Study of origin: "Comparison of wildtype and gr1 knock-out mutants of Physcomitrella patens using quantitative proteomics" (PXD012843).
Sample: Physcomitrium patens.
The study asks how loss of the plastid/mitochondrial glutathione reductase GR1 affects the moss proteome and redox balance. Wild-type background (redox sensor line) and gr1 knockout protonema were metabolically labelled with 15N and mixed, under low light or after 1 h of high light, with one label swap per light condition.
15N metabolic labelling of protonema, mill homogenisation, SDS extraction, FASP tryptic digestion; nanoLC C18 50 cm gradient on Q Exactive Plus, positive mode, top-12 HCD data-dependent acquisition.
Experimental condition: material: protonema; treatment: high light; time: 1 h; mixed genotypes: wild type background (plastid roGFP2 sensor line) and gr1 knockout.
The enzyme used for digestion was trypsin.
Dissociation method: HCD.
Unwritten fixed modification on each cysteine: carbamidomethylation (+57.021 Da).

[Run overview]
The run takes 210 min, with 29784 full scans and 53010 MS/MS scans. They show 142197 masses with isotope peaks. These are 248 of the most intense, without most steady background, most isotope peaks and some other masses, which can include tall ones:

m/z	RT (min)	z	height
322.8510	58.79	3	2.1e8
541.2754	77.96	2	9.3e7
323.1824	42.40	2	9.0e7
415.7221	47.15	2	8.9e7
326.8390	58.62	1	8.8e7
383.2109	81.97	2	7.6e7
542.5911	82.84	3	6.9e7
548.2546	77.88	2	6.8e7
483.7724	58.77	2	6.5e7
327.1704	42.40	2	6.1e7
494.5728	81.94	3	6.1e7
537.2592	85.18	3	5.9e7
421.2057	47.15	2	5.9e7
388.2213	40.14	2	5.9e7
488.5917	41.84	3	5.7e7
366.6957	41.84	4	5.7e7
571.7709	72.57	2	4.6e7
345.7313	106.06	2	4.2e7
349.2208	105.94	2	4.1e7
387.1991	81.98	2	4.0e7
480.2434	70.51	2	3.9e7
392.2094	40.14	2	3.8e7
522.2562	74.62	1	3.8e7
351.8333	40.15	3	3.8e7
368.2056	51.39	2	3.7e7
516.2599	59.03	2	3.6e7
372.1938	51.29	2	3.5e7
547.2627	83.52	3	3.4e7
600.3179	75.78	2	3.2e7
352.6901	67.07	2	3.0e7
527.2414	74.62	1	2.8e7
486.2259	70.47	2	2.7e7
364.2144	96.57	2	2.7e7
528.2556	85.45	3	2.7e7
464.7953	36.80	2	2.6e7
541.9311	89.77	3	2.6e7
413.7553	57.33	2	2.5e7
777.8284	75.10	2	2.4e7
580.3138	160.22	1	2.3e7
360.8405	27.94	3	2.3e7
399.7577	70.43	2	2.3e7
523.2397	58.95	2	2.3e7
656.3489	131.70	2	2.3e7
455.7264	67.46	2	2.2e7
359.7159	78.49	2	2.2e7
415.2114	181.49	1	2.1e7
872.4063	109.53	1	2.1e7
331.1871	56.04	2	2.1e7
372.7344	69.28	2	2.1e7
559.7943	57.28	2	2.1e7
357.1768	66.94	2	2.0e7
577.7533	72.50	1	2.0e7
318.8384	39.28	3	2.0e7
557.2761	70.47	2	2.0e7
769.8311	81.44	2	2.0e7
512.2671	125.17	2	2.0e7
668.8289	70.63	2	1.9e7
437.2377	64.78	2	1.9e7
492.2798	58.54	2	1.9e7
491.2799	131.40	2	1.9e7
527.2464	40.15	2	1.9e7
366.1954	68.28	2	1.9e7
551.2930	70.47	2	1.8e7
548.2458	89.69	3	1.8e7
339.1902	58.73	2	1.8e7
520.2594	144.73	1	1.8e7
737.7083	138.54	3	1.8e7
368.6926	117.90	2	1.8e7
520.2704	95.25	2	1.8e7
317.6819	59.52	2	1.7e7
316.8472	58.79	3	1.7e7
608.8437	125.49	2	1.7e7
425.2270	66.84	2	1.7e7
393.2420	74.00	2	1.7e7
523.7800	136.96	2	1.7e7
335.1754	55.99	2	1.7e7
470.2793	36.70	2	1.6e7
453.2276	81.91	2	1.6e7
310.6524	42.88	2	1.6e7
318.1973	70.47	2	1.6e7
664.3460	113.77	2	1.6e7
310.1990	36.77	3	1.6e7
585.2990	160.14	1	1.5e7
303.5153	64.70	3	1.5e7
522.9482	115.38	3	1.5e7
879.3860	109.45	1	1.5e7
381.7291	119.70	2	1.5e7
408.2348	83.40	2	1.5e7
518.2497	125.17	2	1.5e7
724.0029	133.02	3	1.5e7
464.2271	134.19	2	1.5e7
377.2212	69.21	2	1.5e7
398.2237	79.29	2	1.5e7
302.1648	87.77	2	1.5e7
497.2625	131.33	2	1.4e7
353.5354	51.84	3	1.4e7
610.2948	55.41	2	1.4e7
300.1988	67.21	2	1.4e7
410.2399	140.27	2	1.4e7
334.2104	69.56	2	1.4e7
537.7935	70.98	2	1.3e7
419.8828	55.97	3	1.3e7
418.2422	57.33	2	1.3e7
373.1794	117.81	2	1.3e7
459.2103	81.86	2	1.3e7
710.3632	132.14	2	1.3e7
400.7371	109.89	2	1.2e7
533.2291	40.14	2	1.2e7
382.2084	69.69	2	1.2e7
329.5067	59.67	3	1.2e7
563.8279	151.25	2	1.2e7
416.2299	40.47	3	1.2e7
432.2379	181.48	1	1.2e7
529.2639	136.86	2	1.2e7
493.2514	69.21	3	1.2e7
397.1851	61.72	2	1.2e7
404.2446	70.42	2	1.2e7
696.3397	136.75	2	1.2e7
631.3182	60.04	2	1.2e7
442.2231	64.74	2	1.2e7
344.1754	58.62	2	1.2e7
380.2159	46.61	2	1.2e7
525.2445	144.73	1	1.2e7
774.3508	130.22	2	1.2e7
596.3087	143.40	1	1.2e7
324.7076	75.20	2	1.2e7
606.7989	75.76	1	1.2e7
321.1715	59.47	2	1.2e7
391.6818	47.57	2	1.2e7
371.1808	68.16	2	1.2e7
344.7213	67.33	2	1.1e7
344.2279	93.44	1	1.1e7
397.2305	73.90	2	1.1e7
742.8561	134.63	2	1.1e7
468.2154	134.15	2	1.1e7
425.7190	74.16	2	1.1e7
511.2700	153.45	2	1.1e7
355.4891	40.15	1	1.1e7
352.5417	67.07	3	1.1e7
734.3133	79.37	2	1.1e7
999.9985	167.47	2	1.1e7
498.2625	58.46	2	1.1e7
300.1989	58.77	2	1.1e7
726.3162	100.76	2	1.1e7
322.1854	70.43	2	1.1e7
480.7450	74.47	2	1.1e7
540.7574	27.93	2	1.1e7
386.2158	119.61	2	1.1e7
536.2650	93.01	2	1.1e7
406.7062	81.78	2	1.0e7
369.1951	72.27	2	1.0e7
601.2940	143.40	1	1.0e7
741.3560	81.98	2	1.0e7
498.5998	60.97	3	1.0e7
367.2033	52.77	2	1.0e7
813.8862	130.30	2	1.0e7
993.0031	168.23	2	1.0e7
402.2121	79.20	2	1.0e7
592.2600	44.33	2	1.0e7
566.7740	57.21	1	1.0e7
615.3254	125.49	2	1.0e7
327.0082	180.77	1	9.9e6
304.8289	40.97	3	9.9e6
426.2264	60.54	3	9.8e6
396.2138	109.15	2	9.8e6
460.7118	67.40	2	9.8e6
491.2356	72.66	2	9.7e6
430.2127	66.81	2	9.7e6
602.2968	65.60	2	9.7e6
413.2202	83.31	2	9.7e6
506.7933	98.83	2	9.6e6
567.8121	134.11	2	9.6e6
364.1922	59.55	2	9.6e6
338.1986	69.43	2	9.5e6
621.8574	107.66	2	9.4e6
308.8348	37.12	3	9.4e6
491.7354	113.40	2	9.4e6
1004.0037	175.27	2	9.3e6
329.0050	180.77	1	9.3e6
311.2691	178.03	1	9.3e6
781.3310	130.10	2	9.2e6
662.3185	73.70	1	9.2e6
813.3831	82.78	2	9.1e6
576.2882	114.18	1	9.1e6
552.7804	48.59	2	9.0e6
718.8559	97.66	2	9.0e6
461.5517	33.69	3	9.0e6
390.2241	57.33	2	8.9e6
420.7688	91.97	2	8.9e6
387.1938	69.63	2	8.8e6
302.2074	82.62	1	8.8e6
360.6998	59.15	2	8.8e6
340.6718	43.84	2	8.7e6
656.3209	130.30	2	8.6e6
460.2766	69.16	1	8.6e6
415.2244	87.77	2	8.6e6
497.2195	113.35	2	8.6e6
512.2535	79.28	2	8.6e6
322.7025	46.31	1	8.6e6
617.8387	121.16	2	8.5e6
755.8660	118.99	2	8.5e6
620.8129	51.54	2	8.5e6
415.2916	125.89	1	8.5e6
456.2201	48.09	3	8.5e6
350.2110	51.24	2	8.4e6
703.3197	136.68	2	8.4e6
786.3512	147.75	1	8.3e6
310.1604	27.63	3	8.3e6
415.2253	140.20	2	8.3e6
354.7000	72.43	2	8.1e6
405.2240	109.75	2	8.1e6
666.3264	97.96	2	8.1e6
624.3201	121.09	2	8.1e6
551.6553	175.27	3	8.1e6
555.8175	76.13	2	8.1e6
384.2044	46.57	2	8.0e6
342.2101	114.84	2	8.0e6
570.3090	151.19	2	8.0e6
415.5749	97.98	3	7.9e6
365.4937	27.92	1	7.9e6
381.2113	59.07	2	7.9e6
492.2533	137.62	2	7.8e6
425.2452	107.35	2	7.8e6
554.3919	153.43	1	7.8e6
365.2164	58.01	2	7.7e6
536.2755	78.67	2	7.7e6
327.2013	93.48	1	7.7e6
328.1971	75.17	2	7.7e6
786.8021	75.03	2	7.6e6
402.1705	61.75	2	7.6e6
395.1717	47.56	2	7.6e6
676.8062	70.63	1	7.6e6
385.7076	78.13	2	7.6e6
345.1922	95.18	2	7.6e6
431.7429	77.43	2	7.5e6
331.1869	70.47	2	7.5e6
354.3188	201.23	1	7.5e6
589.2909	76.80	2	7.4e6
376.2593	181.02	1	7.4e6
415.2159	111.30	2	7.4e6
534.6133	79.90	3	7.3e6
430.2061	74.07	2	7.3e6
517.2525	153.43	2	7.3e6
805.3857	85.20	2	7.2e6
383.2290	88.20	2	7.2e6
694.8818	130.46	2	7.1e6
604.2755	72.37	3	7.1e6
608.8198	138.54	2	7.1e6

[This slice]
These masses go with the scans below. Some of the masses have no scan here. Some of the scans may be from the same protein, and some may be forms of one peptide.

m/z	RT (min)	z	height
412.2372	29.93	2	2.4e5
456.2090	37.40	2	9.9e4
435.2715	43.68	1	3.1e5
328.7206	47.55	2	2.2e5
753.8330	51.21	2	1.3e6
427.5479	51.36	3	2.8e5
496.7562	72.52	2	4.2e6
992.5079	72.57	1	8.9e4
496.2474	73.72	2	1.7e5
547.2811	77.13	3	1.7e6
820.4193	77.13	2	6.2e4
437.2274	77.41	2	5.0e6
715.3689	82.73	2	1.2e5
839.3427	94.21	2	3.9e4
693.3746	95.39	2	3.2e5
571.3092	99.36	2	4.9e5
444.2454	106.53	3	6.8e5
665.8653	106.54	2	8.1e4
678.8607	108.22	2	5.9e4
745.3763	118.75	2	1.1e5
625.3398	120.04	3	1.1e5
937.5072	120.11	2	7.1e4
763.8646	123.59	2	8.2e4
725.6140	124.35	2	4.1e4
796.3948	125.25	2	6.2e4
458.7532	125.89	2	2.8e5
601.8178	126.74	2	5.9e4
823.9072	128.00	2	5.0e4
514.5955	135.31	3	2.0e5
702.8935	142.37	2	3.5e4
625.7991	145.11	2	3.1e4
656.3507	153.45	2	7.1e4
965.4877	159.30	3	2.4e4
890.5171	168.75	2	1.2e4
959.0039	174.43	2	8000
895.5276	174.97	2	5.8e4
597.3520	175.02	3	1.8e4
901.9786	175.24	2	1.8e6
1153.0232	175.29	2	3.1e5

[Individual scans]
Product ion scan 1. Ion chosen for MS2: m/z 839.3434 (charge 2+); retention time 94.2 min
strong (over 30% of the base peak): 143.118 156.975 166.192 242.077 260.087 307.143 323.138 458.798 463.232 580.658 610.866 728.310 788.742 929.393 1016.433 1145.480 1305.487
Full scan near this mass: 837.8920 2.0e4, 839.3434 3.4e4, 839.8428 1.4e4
Proposed peptide: DSGLCESTDSYGVCK (confidence 0.99)
Protein: Peptidase M20 dimerisation domain-containing protein (LOC112286677, A9RUJ0)
Peak assignments: 242.077 -> b3-H2O; 307.143 -> y2; 260.087 -> b3; 1016.433 -> y9; 463.232 -> y4; 929.393 -> y8; 1145.480 -> y10

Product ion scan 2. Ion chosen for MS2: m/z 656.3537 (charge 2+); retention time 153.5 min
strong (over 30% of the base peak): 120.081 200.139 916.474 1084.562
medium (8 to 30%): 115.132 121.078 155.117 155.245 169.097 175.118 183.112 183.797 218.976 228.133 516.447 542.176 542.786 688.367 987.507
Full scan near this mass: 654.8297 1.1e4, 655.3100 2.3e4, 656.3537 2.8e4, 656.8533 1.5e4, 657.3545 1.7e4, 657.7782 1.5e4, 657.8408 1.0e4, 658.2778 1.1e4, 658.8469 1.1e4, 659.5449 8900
Proposed peptide: NLPADLVDLADR (confidence 0.90)
Protein: Serine/threonine-protein kinase SRK2A (SRK2A, A9TF79)
Peak assignments: 200.139 -> a2; 1084.562 -> y10; 916.474 -> y8; 688.367 -> y6; 542.786 -> y10++; 987.507 -> y9; 228.133 -> b2; 169.097 -> internal PA; 175.118 -> y1

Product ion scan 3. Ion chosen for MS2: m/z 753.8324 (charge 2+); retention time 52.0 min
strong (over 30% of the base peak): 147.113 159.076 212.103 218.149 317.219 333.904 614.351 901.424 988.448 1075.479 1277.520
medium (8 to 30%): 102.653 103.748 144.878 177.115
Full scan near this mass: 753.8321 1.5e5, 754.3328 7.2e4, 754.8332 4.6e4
Proposed peptide: ASASDSSGDDPAEVAK (confidence 0.99)
Protein: Sugar phosphate transporter domain-containing protein (LOC112289645, A0A7I4F1A0)
Peak assignments: 614.351 -> y6; 159.076 -> b2; 1075.479 -> y11; 901.424 -> y9; 212.103 -> b3-H2O; 988.448 -> y10; 218.149 -> y2; 147.113 -> y1; 317.219 -> y3

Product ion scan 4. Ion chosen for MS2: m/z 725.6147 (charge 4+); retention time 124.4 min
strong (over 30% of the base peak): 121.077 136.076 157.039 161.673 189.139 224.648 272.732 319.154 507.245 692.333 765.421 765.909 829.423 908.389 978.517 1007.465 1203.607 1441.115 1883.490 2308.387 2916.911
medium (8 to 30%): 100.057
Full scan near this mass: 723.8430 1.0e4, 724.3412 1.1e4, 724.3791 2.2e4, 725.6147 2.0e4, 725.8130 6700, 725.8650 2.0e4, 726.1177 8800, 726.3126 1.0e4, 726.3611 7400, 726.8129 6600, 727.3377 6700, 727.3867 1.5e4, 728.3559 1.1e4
Proposed peptide: EVVKPTVWHPEVQQYAVTDTETGER picked at isotope +1 (confidence 0.60)
Protein: Peptidase M3A/M3B catalytic domain-containing protein (LOC112295983, A9T684), if the peptide is right
Peak assignments: 136.076 -> immonium Y; 908.389 -> y8; 829.423 -> b14++; 1007.465 -> y9; 765.421 -> b13++; 692.333 -> y6

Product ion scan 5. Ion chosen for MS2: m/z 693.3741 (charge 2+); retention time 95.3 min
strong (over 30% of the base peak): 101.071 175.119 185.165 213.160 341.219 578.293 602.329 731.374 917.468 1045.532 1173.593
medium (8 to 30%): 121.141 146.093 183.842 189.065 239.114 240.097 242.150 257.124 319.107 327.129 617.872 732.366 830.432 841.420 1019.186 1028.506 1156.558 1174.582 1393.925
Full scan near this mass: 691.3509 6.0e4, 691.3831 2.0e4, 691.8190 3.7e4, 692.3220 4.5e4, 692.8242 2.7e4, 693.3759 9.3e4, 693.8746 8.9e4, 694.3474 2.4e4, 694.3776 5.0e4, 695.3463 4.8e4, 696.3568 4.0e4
Proposed peptide: VIQQSVENELAR (confidence 0.99)
Protein: Clp R domain-containing protein (LOC112276563, A0A2K1IG27)
Peak assignments: 917.468 -> y8; 185.165 -> a2; 1045.532 -> y9; 578.293 -> y10-H2O++; 101.071 -> immonium Q; 731.374 -> y6; 213.160 -> b2; 341.219 -> b3; 175.119 -> y1; 1173.593 -> y10; 602.329 -> y5; 830.432 -> y7; 257.124 -> internal QQ; 1156.558 -> y10-NH3; 1028.506 -> y9-NH3; 242.150 -> internal IQ

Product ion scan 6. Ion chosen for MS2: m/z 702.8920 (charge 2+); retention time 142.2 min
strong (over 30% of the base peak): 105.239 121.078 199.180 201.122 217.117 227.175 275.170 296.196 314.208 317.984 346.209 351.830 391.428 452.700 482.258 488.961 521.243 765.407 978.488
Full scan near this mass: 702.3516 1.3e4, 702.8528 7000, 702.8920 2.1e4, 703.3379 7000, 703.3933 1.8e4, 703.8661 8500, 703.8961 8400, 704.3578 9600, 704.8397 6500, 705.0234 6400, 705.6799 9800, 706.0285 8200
Proposed peptide: LISLDM[Oxidation]GSLIAGAK (confidence 0.90)
Protein: Clp R domain-containing protein (LOC112276563, A0A2K1IG27)
Peak assignments: 199.180 -> a2; 346.209 -> y4; 201.122 -> y2-NH3; 978.488 -> y10; 296.196 -> b3-H2O; 227.175 -> b2; 314.208 -> b3; 275.170 -> y3

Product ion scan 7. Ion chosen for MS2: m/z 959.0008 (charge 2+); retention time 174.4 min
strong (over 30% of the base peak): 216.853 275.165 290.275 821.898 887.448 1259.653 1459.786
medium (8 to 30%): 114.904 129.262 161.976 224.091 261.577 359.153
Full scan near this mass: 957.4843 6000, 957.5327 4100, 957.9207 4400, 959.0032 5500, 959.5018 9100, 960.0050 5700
Proposed peptide: DSGVVTVSTAIGEGLENLR (confidence 0.60)
Protein: WPP domain-containing protein (LOC112288719, A0A2K1JUZ0), if the peptide is right
Peak assignments: 1259.653 -> y12; 887.448 -> y8; 1459.786 -> y14; 359.153 -> b4

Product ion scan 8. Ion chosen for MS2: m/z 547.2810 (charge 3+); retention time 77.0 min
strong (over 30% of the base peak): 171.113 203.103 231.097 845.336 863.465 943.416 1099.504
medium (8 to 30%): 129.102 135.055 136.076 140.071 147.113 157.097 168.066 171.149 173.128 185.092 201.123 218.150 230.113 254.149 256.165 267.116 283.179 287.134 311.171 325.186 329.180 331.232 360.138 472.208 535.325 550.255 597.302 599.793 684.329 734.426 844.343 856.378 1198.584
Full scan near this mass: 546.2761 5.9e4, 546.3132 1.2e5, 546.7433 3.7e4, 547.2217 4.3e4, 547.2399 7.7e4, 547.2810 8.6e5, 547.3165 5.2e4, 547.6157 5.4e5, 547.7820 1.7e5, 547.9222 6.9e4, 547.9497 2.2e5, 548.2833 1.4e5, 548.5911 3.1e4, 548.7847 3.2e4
Proposed peptide: LGATVVGVSGDSPESHK (confidence 0.99)
Protein: thioredoxin-dependent peroxiredoxin (LOC112277170, A0A2K1IDG0)
Peak assignments: 943.416 -> y9; 171.113 -> b2; 1099.504 -> y11; 597.302 -> y5; 129.102 -> y1-H2O; 856.378 -> y8; 684.329 -> y6; 230.113 -> internal GAT; 147.113 -> y1; 472.208 -> y9++; 599.793 -> y12++; 550.255 -> y11++; 329.180 -> internal GATV; 1198.584 -> y12; 325.186 -> b4-H2O; 256.165 -> internal VVG

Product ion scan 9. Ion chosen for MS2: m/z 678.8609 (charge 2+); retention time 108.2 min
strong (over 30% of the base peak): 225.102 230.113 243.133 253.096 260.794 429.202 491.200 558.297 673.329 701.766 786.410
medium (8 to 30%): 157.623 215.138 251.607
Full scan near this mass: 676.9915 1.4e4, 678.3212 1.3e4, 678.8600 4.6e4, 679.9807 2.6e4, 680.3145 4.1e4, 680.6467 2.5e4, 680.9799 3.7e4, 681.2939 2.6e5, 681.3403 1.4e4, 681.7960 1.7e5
Proposed peptide: LENTLLDGSAAPR (confidence 0.90)
Protein: a variant or close relative of Serine/threonine-protein kinase SRK2A (SRK2A, A9TF79)
Peak assignments: 786.410 -> y8; 673.329 -> y7; 558.297 -> y6; 243.133 -> b2; 230.113 -> internal SAA; 215.138 -> a2

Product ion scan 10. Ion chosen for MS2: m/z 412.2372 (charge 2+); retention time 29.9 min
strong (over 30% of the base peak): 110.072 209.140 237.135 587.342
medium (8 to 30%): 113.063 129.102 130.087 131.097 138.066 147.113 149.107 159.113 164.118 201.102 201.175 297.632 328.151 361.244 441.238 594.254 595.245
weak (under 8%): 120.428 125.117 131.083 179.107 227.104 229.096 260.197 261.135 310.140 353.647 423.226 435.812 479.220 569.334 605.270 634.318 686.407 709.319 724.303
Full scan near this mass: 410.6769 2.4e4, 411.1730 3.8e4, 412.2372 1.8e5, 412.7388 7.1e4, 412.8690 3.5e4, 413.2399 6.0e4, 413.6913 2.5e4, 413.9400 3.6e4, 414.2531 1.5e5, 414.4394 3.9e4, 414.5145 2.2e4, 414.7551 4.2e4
Proposed peptide: HVPETLK (confidence 0.99)
Protein: thioredoxin-dependent peroxiredoxin (LOC112277170, A0A2K1IDG0)
Peak assignments: 209.140 -> a2; 237.135 -> b2; 110.072 -> immonium H; 587.342 -> y5; 129.102 -> y1-H2O; 147.113 -> y1; 130.087 -> y1-NH3; 328.151 -> internal PET; 361.244 -> y3; 686.407 -> y6; 227.104 -> internal PE; 569.334 -> y5-H2O; 260.197 -> y2; 310.140 -> internal PET-H2O

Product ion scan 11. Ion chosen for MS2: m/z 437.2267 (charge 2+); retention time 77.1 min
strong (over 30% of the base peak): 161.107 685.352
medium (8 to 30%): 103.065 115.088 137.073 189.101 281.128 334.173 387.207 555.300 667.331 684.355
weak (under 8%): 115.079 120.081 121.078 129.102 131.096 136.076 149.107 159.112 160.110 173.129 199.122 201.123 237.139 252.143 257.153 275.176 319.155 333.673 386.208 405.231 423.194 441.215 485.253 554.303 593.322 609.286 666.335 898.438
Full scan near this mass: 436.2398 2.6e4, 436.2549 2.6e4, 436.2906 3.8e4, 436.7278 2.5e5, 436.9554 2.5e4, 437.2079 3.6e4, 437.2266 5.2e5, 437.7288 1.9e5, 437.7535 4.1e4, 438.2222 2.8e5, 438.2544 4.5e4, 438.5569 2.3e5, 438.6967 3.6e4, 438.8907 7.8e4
Proposed peptide: unknown

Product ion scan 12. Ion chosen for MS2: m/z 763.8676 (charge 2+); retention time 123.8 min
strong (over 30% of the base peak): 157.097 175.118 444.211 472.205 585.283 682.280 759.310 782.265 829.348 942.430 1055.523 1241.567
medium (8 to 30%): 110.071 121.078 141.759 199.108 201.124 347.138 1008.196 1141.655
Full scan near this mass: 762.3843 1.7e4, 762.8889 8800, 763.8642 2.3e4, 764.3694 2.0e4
Proposed peptide: no confident match

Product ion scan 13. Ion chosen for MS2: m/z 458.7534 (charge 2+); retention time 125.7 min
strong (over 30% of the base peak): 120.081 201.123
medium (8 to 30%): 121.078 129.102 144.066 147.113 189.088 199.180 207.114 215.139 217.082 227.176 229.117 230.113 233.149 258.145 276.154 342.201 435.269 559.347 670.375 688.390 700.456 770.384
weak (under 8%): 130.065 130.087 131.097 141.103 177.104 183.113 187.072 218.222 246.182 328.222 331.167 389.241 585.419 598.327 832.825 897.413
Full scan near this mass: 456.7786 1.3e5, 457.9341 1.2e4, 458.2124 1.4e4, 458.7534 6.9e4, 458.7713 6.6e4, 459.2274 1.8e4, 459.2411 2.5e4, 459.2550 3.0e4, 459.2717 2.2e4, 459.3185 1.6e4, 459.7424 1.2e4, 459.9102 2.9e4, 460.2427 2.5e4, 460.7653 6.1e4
Proposed peptide: DLEGLIEK (confidence 0.98)
Protein: Clp R domain-containing protein (LOC112276563, A0A2K1IG27)
Peak assignments: 201.123 -> a2; 770.384 -> b7; 276.154 -> y2; 688.390 -> y6; 559.347 -> y5; 147.113 -> y1; 670.375 -> y6-H2O; 258.145 -> y2-H2O; 229.117 -> b2; 129.102 -> y1-H2O; 130.087 -> y1-NH3; 389.241 -> y3

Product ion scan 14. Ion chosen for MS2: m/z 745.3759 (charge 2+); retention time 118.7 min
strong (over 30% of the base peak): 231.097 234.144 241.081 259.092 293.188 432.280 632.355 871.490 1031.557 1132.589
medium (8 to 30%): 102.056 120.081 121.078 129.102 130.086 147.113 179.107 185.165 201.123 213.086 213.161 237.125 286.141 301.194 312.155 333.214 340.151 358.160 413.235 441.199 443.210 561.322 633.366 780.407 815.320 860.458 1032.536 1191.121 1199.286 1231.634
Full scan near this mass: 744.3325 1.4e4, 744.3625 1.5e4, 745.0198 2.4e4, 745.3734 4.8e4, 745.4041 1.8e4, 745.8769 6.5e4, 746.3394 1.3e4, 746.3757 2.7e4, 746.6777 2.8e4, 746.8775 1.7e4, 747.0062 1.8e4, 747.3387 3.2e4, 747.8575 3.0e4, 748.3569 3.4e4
Proposed peptide: EEVTGNDIAEVVSK (confidence 0.99)
Protein: Clp R domain-containing protein (LOC112276563, A0A2K1IG27)
Peak assignments: 259.092 -> b2; 1132.589 -> y11; 231.097 -> a2; 1031.557 -> y10; 234.144 -> y2; 241.081 -> b2-H2O; 632.355 -> y6; 432.280 -> y4; 333.214 -> y3; 1231.634 -> y12; 441.199 -> b4-H2O; 201.123 -> internal VT; 147.113 -> y1; 561.322 -> y5; 340.151 -> b3-H2O; 102.056 -> a1; 358.160 -> b3; 860.458 -> y8; 129.102 -> y1-H2O; 413.235 -> internal IAEV; 130.086 -> y1-NH3

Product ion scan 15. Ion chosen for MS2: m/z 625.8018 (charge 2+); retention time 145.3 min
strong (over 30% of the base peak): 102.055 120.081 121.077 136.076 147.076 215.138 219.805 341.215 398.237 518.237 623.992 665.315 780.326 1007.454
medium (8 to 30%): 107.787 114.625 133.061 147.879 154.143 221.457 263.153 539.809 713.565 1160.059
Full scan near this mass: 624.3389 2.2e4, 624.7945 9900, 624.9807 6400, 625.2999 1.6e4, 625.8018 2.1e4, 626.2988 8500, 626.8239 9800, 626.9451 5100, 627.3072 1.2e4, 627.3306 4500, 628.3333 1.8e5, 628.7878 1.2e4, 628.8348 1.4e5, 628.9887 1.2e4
Proposed peptide: EIGGIDFPMDR picked at isotope +1 (confidence 0.85)
Protein: Uncharacterized protein (LOC112288327, A9S0G7)
Peak assignments: 215.138 -> a2; 1007.454 -> y9; 780.326 -> y6; 665.315 -> y5; 518.237 -> y4; 120.081 -> immonium F; 102.055 -> a1

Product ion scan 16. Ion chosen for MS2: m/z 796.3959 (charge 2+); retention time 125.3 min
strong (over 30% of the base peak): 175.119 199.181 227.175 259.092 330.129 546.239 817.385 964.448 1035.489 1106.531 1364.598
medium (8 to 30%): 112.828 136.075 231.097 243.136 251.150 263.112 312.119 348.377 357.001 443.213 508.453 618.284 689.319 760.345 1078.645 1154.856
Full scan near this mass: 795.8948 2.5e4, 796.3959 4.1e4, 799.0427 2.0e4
Proposed peptide: LIEEAAFGAAQEADR picked at isotope +1 (confidence 0.99)
Protein: WPP domain-containing protein (LOC112288719, A0A2K1JUZ0)
Peak assignments: 817.385 -> y8; 199.181 -> a2; 1035.489 -> y10; 964.448 -> y9; 227.175 -> b2; 175.119 -> y1; 330.129 -> internal EEA; 1364.598 -> y13; 259.092 -> internal EE; 1106.531 -> y11; 689.319 -> y6; 618.284 -> y5; 243.136 -> internal IE; 760.345 -> y7; 443.213 -> internal IEEA; 312.119 -> internal EEA-H2O; 231.097 -> internal EE-CO

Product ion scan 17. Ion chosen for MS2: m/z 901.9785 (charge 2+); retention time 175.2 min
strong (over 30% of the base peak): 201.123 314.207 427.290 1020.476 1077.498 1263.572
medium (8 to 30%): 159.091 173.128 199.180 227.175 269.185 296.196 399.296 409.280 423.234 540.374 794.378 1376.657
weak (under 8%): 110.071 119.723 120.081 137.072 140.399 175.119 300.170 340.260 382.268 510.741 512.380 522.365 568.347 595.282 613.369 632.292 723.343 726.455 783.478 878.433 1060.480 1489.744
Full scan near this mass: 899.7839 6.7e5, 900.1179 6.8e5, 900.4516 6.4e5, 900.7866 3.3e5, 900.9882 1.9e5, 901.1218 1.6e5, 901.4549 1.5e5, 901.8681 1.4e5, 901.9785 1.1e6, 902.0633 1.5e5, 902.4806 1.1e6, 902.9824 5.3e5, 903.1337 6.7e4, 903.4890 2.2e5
Proposed peptide: LSILTAESLEEPPTFR (confidence 0.30)
Protein: Uncharacterized protein (PHYPA_005070, A0A2K1KWA7), if the peptide is right
Peak assignments: 314.207 -> b3; 201.123 -> b2; 427.290 -> b4; 1376.657 -> y12; 409.280 -> b4-H2O; 296.196 -> b3-H2O; 227.175 -> internal IL; 423.234 -> y3; 173.128 -> a2; 399.296 -> a4; 199.180 -> internal IL-CO; 175.119 -> y1; 1489.744 -> y13; 120.081 -> immonium F

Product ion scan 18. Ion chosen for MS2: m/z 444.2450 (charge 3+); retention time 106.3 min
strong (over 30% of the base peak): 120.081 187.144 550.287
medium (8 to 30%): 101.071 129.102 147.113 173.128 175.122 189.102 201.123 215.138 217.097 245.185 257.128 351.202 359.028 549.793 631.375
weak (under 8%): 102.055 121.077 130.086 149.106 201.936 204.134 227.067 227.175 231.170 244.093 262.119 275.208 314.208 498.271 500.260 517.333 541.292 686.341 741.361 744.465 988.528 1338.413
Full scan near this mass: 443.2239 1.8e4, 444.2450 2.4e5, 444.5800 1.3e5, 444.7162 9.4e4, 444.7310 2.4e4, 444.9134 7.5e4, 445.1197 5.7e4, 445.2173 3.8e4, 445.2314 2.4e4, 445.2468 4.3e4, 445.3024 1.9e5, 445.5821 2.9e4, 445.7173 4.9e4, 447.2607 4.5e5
Proposed peptide: TIQDEINELKK (confidence 0.99)
Protein: Uncharacterized protein (LOC112282215, A0A2K1KI95)
Peak assignments: 187.144 -> a2; 550.287 -> y9-NH3++; 129.102 -> y1-H2O; 549.793 -> y9-H2O++; 101.071 -> immonium Q; 215.138 -> b2; 147.113 -> y1; 631.375 -> y5; 244.093 -> internal QD; 275.208 -> y2; 102.055 -> immonium E; 744.465 -> y6; 130.086 -> y1-NH3; 517.333 -> y4; 988.528 -> y8

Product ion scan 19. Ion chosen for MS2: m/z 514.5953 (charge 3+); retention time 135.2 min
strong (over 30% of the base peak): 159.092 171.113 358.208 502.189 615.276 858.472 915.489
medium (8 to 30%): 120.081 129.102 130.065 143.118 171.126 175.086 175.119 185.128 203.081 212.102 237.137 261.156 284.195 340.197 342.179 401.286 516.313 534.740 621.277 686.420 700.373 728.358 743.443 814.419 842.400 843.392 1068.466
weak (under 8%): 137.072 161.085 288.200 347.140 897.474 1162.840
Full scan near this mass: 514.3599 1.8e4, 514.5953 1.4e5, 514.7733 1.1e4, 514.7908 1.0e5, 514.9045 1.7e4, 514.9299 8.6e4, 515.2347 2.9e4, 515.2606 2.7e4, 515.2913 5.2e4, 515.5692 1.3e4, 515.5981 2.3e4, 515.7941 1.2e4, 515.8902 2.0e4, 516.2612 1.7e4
Proposed peptide: DRDDILNWGVPNK (confidence 0.99)
Protein: Pyruvate kinase (PHYPA_031193, A0A2K1I9U4)
Peak assignments: 358.208 -> y3; 159.092 -> immonium W; 615.276 -> b5; 502.189 -> b4; 842.400 -> b7; 212.102 -> internal PN; 728.358 -> b6; 129.102 -> y1-H2O; 700.373 -> y6; 261.156 -> y2; 814.419 -> y7; 534.740 -> b9-NH3++; 1068.466 -> b9-NH3; 342.179 -> y6-NH3++; 340.197 -> y3-H2O
Apparently also in the isolation window: LGDGGLDILR, 2+, precursor 514.79. Ions: 171.113 -> b2; 175.119 -> y1; 401.286 -> y3; 516.313 -> y4; 686.420 -> y6; 743.443 -> y7; 858.472 -> y8; 915.489 -> y9

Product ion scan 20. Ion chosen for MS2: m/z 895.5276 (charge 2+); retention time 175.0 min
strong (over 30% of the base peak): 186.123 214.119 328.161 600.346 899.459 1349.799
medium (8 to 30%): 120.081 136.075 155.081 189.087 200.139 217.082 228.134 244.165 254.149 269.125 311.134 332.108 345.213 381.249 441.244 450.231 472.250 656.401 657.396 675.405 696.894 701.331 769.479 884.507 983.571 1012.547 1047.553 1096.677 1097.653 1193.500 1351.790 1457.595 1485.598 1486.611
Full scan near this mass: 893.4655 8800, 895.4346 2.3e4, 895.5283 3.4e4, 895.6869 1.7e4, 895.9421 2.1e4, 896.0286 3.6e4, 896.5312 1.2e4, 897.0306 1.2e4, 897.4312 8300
Proposed peptide: NVNLPGVIVDLPTITPK (confidence 0.99)
Protein: Pyruvate kinase (PHYPA_031193, A0A2K1I9U4)
Peak assignments: 328.161 -> b3; 214.119 -> b2; 1349.799 -> y13; 186.123 -> a2; 441.244 -> b4; 656.401 -> y6; 200.139 -> internal NL-CO; 228.134 -> internal NL; 769.479 -> y7; 884.507 -> y8; 155.081 -> internal PG; 345.213 -> y3; 254.149 -> internal PGV; 983.571 -> y9; 675.405 -> y13++; 244.165 -> y2; 311.134 -> b3-NH3

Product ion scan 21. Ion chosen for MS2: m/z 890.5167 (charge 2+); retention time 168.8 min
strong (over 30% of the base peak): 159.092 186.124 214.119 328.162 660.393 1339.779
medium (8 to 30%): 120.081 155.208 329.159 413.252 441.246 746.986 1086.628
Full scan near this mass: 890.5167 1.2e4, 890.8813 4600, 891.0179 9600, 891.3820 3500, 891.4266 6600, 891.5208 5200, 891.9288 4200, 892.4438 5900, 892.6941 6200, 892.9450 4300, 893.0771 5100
Proposed peptide: NVNLPGVVVDLPTITTK (confidence 0.90)
Protein: a variant or close relative of Pyruvate kinase (PHYPA_031193, A0A2K1I9U4)
Peak assignments: 214.119 -> b2; 1339.779 -> y13; 328.162 -> b3; 186.124 -> a2; 660.393 -> y6; 413.252 -> a4; 441.246 -> b4

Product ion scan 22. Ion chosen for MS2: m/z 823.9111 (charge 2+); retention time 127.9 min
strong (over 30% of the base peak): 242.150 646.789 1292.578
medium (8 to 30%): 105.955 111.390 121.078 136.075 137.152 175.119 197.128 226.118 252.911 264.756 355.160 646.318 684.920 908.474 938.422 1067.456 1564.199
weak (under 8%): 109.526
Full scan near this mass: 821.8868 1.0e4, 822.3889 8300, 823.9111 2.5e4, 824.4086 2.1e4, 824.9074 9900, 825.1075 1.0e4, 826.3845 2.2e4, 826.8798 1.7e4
Proposed peptide: GALLPQEEYADDVAR (confidence 0.90)
Protein: Uncharacterized protein (LOC112275816, A0A2K1IHQ8)
Peak assignments: 242.150 -> b3; 1292.578 -> y11; 646.789 -> y11++; 1067.456 -> y9; 226.118 -> internal PQ; 175.119 -> y1; 938.422 -> y8; 646.318 -> y6; 355.160 -> internal PQE; 136.075 -> immonium Y

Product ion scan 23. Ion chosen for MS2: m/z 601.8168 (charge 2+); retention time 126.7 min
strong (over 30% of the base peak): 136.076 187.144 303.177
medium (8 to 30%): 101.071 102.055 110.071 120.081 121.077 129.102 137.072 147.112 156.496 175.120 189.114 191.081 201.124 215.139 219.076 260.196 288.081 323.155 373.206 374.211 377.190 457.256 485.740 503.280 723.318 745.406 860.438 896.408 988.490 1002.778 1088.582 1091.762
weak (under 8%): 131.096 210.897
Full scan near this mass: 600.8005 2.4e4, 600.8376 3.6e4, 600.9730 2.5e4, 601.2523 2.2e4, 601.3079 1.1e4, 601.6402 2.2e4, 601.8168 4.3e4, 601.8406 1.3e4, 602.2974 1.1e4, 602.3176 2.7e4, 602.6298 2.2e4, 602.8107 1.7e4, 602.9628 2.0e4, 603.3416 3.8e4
Compared with scan 18, the neutral mass is about 128.09 Da lighter. Shared peaks include scan 18's b2 and y1. Moved by the same mass: scan 18's y5 to 503.280 (y4 here), y8 to 860.438 (y7 here).
Proposed peptide: TIQDEINELK (confidence 0.99)
Protein: Uncharacterized protein (LOC112282215, A0A2K1KI95)
Peak assignments: 187.144 -> a2; 988.490 -> y8; 860.438 -> y7; 101.071 -> immonium Q; 215.139 -> b2; 503.280 -> y4; 373.206 -> y6++; 485.740 -> y8-H2O++; 745.406 -> y6; 147.112 -> y1; 102.055 -> immonium E; 260.196 -> y2; 129.102 -> y1-H2O

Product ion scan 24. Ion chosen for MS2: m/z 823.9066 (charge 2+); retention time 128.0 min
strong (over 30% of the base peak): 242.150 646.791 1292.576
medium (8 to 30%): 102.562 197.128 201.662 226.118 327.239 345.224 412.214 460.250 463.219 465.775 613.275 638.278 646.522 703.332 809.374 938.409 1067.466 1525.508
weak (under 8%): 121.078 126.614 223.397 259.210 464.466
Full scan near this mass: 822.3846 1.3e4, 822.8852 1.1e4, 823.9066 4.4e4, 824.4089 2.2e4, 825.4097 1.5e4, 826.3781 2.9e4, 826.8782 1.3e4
Same precursor as scan 22 and at about the same time. The peaks in common include scan 22's b3, y8, y9, y11 and y11++.
Proposed peptide: GALLPQEEYADDVAR (confidence 0.99)
Protein: Uncharacterized protein (LOC112275816, A0A2K1IHQ8)
Peak assignments: 242.150 -> b3; 1292.576 -> y11; 646.791 -> y11++; 809.374 -> y7; 226.118 -> internal PQ; 1067.466 -> y9; 703.332 -> y12++; 938.409 -> y8; 460.250 -> y4; 638.278 -> y11-NH3++; 345.224 -> y3

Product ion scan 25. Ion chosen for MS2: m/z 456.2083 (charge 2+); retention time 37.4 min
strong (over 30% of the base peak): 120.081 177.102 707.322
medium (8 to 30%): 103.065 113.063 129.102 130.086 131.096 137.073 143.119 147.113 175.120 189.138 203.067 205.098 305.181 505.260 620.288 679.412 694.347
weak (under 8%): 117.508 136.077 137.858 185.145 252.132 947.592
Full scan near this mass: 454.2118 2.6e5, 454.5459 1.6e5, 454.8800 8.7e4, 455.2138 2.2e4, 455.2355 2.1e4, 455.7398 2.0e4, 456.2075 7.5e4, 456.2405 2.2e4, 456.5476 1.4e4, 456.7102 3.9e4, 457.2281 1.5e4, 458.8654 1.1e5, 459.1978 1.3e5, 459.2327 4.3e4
Proposed peptide: GFSDAESAK (confidence 0.99)
Protein: Dienelactone hydrolase domain-containing protein (LOC112292979, A0A2K1J7B0)
Peak assignments: 177.102 -> a2; 120.081 -> immonium F; 707.322 -> y7; 129.102 -> y1-H2O; 205.098 -> b2; 620.288 -> y6; 305.181 -> y3; 505.260 -> y5; 203.067 -> internal SD; 147.113 -> y1; 130.086 -> y1-NH3

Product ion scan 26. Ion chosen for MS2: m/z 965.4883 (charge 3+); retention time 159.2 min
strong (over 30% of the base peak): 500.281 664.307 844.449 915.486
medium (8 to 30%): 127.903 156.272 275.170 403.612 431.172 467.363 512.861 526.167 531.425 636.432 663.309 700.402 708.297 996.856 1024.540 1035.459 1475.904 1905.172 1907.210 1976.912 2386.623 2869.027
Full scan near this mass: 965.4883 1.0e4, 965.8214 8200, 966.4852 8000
Proposed peptide: GDFKEEDTILIDSDLTSVAGSSLPQQK picked at isotope +1 (confidence 0.60)
Protein: Clp R domain-containing protein (LOC112276563, A0A2K1IG27), if the peptide is right
Peak assignments: 500.281 -> y4; 915.486 -> y9; 844.449 -> y8; 1035.459 -> b9; 700.402 -> y6; 431.172 -> internal IDSD; 275.170 -> y2

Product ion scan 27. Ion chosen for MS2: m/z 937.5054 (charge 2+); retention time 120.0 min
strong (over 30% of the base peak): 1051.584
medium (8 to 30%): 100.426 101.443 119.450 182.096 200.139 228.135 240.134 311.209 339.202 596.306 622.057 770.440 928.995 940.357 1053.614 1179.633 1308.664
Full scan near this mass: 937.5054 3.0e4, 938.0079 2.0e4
Proposed peptide: QVPAAVEGAPPSPVEGQIK (confidence 0.90)
Protein: Uncharacterized protein (LOC112282215, A0A2K1KI95)
Peak assignments: 1051.584 -> y10; 240.134 -> internal PAA; 200.139 -> a2; 1179.633 -> y12; 1308.664 -> y13; 339.202 -> internal VPAA; 770.440 -> y7; 928.995 -> p-NH3++; 228.135 -> b2

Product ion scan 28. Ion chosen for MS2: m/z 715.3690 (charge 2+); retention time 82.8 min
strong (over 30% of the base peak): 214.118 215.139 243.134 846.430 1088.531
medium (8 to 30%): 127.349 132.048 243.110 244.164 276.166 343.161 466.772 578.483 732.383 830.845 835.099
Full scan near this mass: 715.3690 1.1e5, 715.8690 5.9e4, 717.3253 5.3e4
Proposed peptide: ELVNQNEEVVTR (confidence 0.90)
Protein: RNA helicase (LOC112285012, A0A2K1KBR9)
Peak assignments: 215.139 -> a2; 846.430 -> y7; 1088.531 -> y9; 243.134 -> b2; 214.118 -> internal VN; 276.166 -> y2; 732.383 -> y6; 243.110 -> internal NQ

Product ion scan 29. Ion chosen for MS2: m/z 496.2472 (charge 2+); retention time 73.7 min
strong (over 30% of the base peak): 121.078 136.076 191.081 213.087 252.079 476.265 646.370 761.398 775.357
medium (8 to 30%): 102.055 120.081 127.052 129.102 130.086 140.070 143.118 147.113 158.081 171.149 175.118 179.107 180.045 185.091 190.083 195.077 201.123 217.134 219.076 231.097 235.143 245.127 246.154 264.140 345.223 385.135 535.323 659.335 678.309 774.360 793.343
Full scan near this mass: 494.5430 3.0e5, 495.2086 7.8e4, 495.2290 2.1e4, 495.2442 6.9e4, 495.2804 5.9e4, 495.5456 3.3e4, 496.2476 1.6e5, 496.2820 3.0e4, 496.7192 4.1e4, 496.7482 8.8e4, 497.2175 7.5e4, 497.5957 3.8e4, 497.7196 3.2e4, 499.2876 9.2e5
Proposed peptide: ETDGIMVAR (confidence 0.99)
Protein: a variant or close relative of Pyruvate kinase (PHYPA_031193, A0A2K1I9U4)
Peak assignments: 476.265 -> y4; 213.087 -> b2-H2O; 761.398 -> y7; 646.370 -> y6; 175.118 -> y1; 345.223 -> y3; 385.135 -> b4-H2O; 231.097 -> b2; 246.154 -> y2; 102.055 -> a1

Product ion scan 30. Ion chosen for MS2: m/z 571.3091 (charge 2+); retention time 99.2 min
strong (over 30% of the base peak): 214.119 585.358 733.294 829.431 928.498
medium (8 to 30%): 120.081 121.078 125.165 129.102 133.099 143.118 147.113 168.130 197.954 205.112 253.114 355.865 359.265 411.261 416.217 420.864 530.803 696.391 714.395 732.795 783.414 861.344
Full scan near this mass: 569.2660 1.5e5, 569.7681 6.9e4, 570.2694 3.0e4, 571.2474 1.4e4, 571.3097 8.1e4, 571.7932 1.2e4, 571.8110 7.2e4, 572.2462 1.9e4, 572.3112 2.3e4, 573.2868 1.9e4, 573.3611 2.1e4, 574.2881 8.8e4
Proposed peptide: GGVVDEPELVK (confidence 0.99)
Protein: Uncharacterized protein (LOC112290627, A0A2K1JKT4)
Peak assignments: 214.119 -> b3; 829.431 -> y7; 585.358 -> y5; 928.498 -> y8; 147.113 -> y1; 714.395 -> y6; 129.102 -> y1-H2O; 696.391 -> y6-H2O; 359.265 -> y3

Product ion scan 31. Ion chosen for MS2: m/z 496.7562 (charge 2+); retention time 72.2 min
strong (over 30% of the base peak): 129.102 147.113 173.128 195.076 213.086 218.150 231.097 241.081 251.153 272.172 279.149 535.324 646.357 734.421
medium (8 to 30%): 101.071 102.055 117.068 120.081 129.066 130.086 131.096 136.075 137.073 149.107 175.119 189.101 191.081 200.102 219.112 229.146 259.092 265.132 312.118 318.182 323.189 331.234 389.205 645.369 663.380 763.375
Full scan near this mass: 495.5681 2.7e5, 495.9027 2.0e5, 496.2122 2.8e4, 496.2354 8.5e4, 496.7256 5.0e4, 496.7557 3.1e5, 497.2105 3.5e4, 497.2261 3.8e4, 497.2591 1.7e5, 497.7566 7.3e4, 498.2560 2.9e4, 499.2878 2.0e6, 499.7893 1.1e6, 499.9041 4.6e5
Proposed peptide: EEAQGFLAK (confidence 0.99)
Protein: Sugar phosphate transporter domain-containing protein (LOC112289645, A0A7I4F1A0)
Peak assignments: 535.324 -> y5; 218.150 -> y2; 646.357 -> y6-NH3; 129.102 -> y1-H2O; 241.081 -> b2-H2O; 231.097 -> a2; 734.421 -> y7; 147.113 -> y1; 331.234 -> y3; 200.102 -> internal AQ; 318.182 -> internal GFL; 130.086 -> y1-NH3; 120.081 -> immonium F; 102.055 -> a1; 663.380 -> y6; 259.092 -> b2; 101.071 -> immonium Q; 312.118 -> b3-H2O

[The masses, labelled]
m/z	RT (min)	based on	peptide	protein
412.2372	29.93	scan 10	HVPETLK	thioredoxin-dependent peroxiredoxin (A0A2K1IDG0)
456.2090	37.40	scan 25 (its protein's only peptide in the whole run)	GFSDAESAK	Dienelactone hydrolase domain-containing protein (A0A2K1J7B0) (rests on one peptide)
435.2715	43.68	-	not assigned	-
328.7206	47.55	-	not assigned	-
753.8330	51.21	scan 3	ASASDSSGDDPAEVAK	Sugar phosphate transporter domain-containing protein (A0A7I4F1A0)
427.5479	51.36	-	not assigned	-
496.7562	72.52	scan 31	EEAQGFLAK	Sugar phosphate transporter domain-containing protein (A0A7I4F1A0)
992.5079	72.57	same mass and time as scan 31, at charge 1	EEAQGFLAK	Sugar phosphate transporter domain-containing protein (A0A7I4F1A0)
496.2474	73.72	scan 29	ETDGIMVAR	a variant or close relative of Pyruvate kinase (A0A2K1I9U4)
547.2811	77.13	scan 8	LGATVVGVSGDSPESHK	thioredoxin-dependent peroxiredoxin (A0A2K1IDG0)
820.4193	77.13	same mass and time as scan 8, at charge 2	LGATVVGVSGDSPESHK	thioredoxin-dependent peroxiredoxin (A0A2K1IDG0)
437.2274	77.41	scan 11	not assigned	-
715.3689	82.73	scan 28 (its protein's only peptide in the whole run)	ELVNQNEEVVTR	RNA helicase (A0A2K1KBR9) (rests on one peptide)
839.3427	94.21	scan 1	DSGLCESTDSYGVCK	Peptidase M20 dimerisation domain-containing protein (A9RUJ0)
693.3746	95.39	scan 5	VIQQSVENELAR	Clp R domain-containing protein (A0A2K1IG27)
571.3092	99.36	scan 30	GGVVDEPELVK	Uncharacterized protein (A0A2K1JKT4)
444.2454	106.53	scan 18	TIQDEINELKK	Uncharacterized protein (A0A2K1KI95)
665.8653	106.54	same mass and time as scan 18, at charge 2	TIQDEINELKK	Uncharacterized protein (A0A2K1KI95)
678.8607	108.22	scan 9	LENTLLDGSAAPR	a variant or close relative of SRK2A
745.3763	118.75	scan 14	EEVTGNDIAEVVSK	Clp R domain-containing protein (A0A2K1IG27)
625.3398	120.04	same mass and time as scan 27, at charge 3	QVPAAVEGAPPSPVEGQIK	Uncharacterized protein (A0A2K1KI95)
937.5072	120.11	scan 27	QVPAAVEGAPPSPVEGQIK	Uncharacterized protein (A0A2K1KI95)
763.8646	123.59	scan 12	not assigned	-
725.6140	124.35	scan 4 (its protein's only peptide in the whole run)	EVVKPTVWHPEVQQYAVTDTETGER picked at isotope +1 (uncertain)	Peptidase M3A/M3B catalytic domain-containing protein (A9T684), if the peptide is right (rests on one peptide)
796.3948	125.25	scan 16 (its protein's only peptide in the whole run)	LIEEAAFGAAQEADR picked at isotope +1	WPP domain-containing protein (A0A2K1JUZ0) (rests on one peptide)
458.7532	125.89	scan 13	DLEGLIEK	Clp R domain-containing protein (A0A2K1IG27)
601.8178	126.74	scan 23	TIQDEINELK	Uncharacterized protein (A0A2K1KI95)
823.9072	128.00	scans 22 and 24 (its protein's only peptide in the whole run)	GALLPQEEYADDVAR	Uncharacterized protein (A0A2K1IHQ8) (rests on one peptide)
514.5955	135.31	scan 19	DRDDILNWGVPNK	Pyruvate kinase (A0A2K1I9U4)
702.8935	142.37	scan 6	LISLDM[Oxidation]GSLIAGAK	Clp R domain-containing protein (A0A2K1IG27)
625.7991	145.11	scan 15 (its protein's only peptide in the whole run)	EIGGIDFPMDR picked at isotope +1	Uncharacterized protein (A9S0G7) (rests on one peptide)
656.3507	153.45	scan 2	NLPADLVDLADR	SRK2A
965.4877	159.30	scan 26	GDFKEEDTILIDSDLTSVAGSSLPQQK picked at isotope +1 (uncertain)	Clp R domain-containing protein (A0A2K1IG27), if the peptide is right
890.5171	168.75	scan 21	NVNLPGVVVDLPTITTK	a variant or close relative of Pyruvate kinase (A0A2K1I9U4)
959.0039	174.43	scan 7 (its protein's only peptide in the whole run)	DSGVVTVSTAIGEGLENLR (uncertain)	WPP domain-containing protein (A0A2K1JUZ0), if the peptide is right (rests on one peptide)
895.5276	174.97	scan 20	NVNLPGVIVDLPTITPK	Pyruvate kinase (A0A2K1I9U4)
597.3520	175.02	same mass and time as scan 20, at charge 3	NVNLPGVIVDLPTITPK	Pyruvate kinase (A0A2K1I9U4)
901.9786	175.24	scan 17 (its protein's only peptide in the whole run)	LSILTAESLEEPPTFR (only a guess)	Uncharacterized protein (A0A2K1KWA7), if the peptide is right (rests on one peptide)
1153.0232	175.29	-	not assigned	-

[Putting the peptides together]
- Scans 2 and 9: 2 peptides of Serine/threonine-protein kinase SRK2A (SRK2A, A9TF79) or of its close relatives.
- Scans 3 and 31: 2 peptides of Sugar phosphate transporter domain-containing protein (LOC112289645, A0A7I4F1A0). These scans cover residues 214-229 and 233-241 of its 549 residues.
- Scans 5, 6, 13 and 14: 4 peptides of Clp R domain-containing protein (LOC112276563, A0A2K1IG27). These scans cover residues 213-220, 364-377, 660-673 and 958-969 of its 1028 residues. Scan 26 may belong here too.
- Scans 8 and 10: 2 peptides of thioredoxin-dependent peroxiredoxin (LOC112277170, A0A2K1IDG0). These scans cover residues 132-148 and 209-215 of its 219 residues.
- Scans 18, 23 and 27: 3 peptides of Uncharacterized protein (LOC112282215, A0A2K1KI95). These scans cover residues 172-201 of its 317 residues.
- Scans 19, 20, 21 and 29: 4 peptides of Pyruvate kinase (PHYPA_031193, A0A2K1I9U4) or of its close relatives.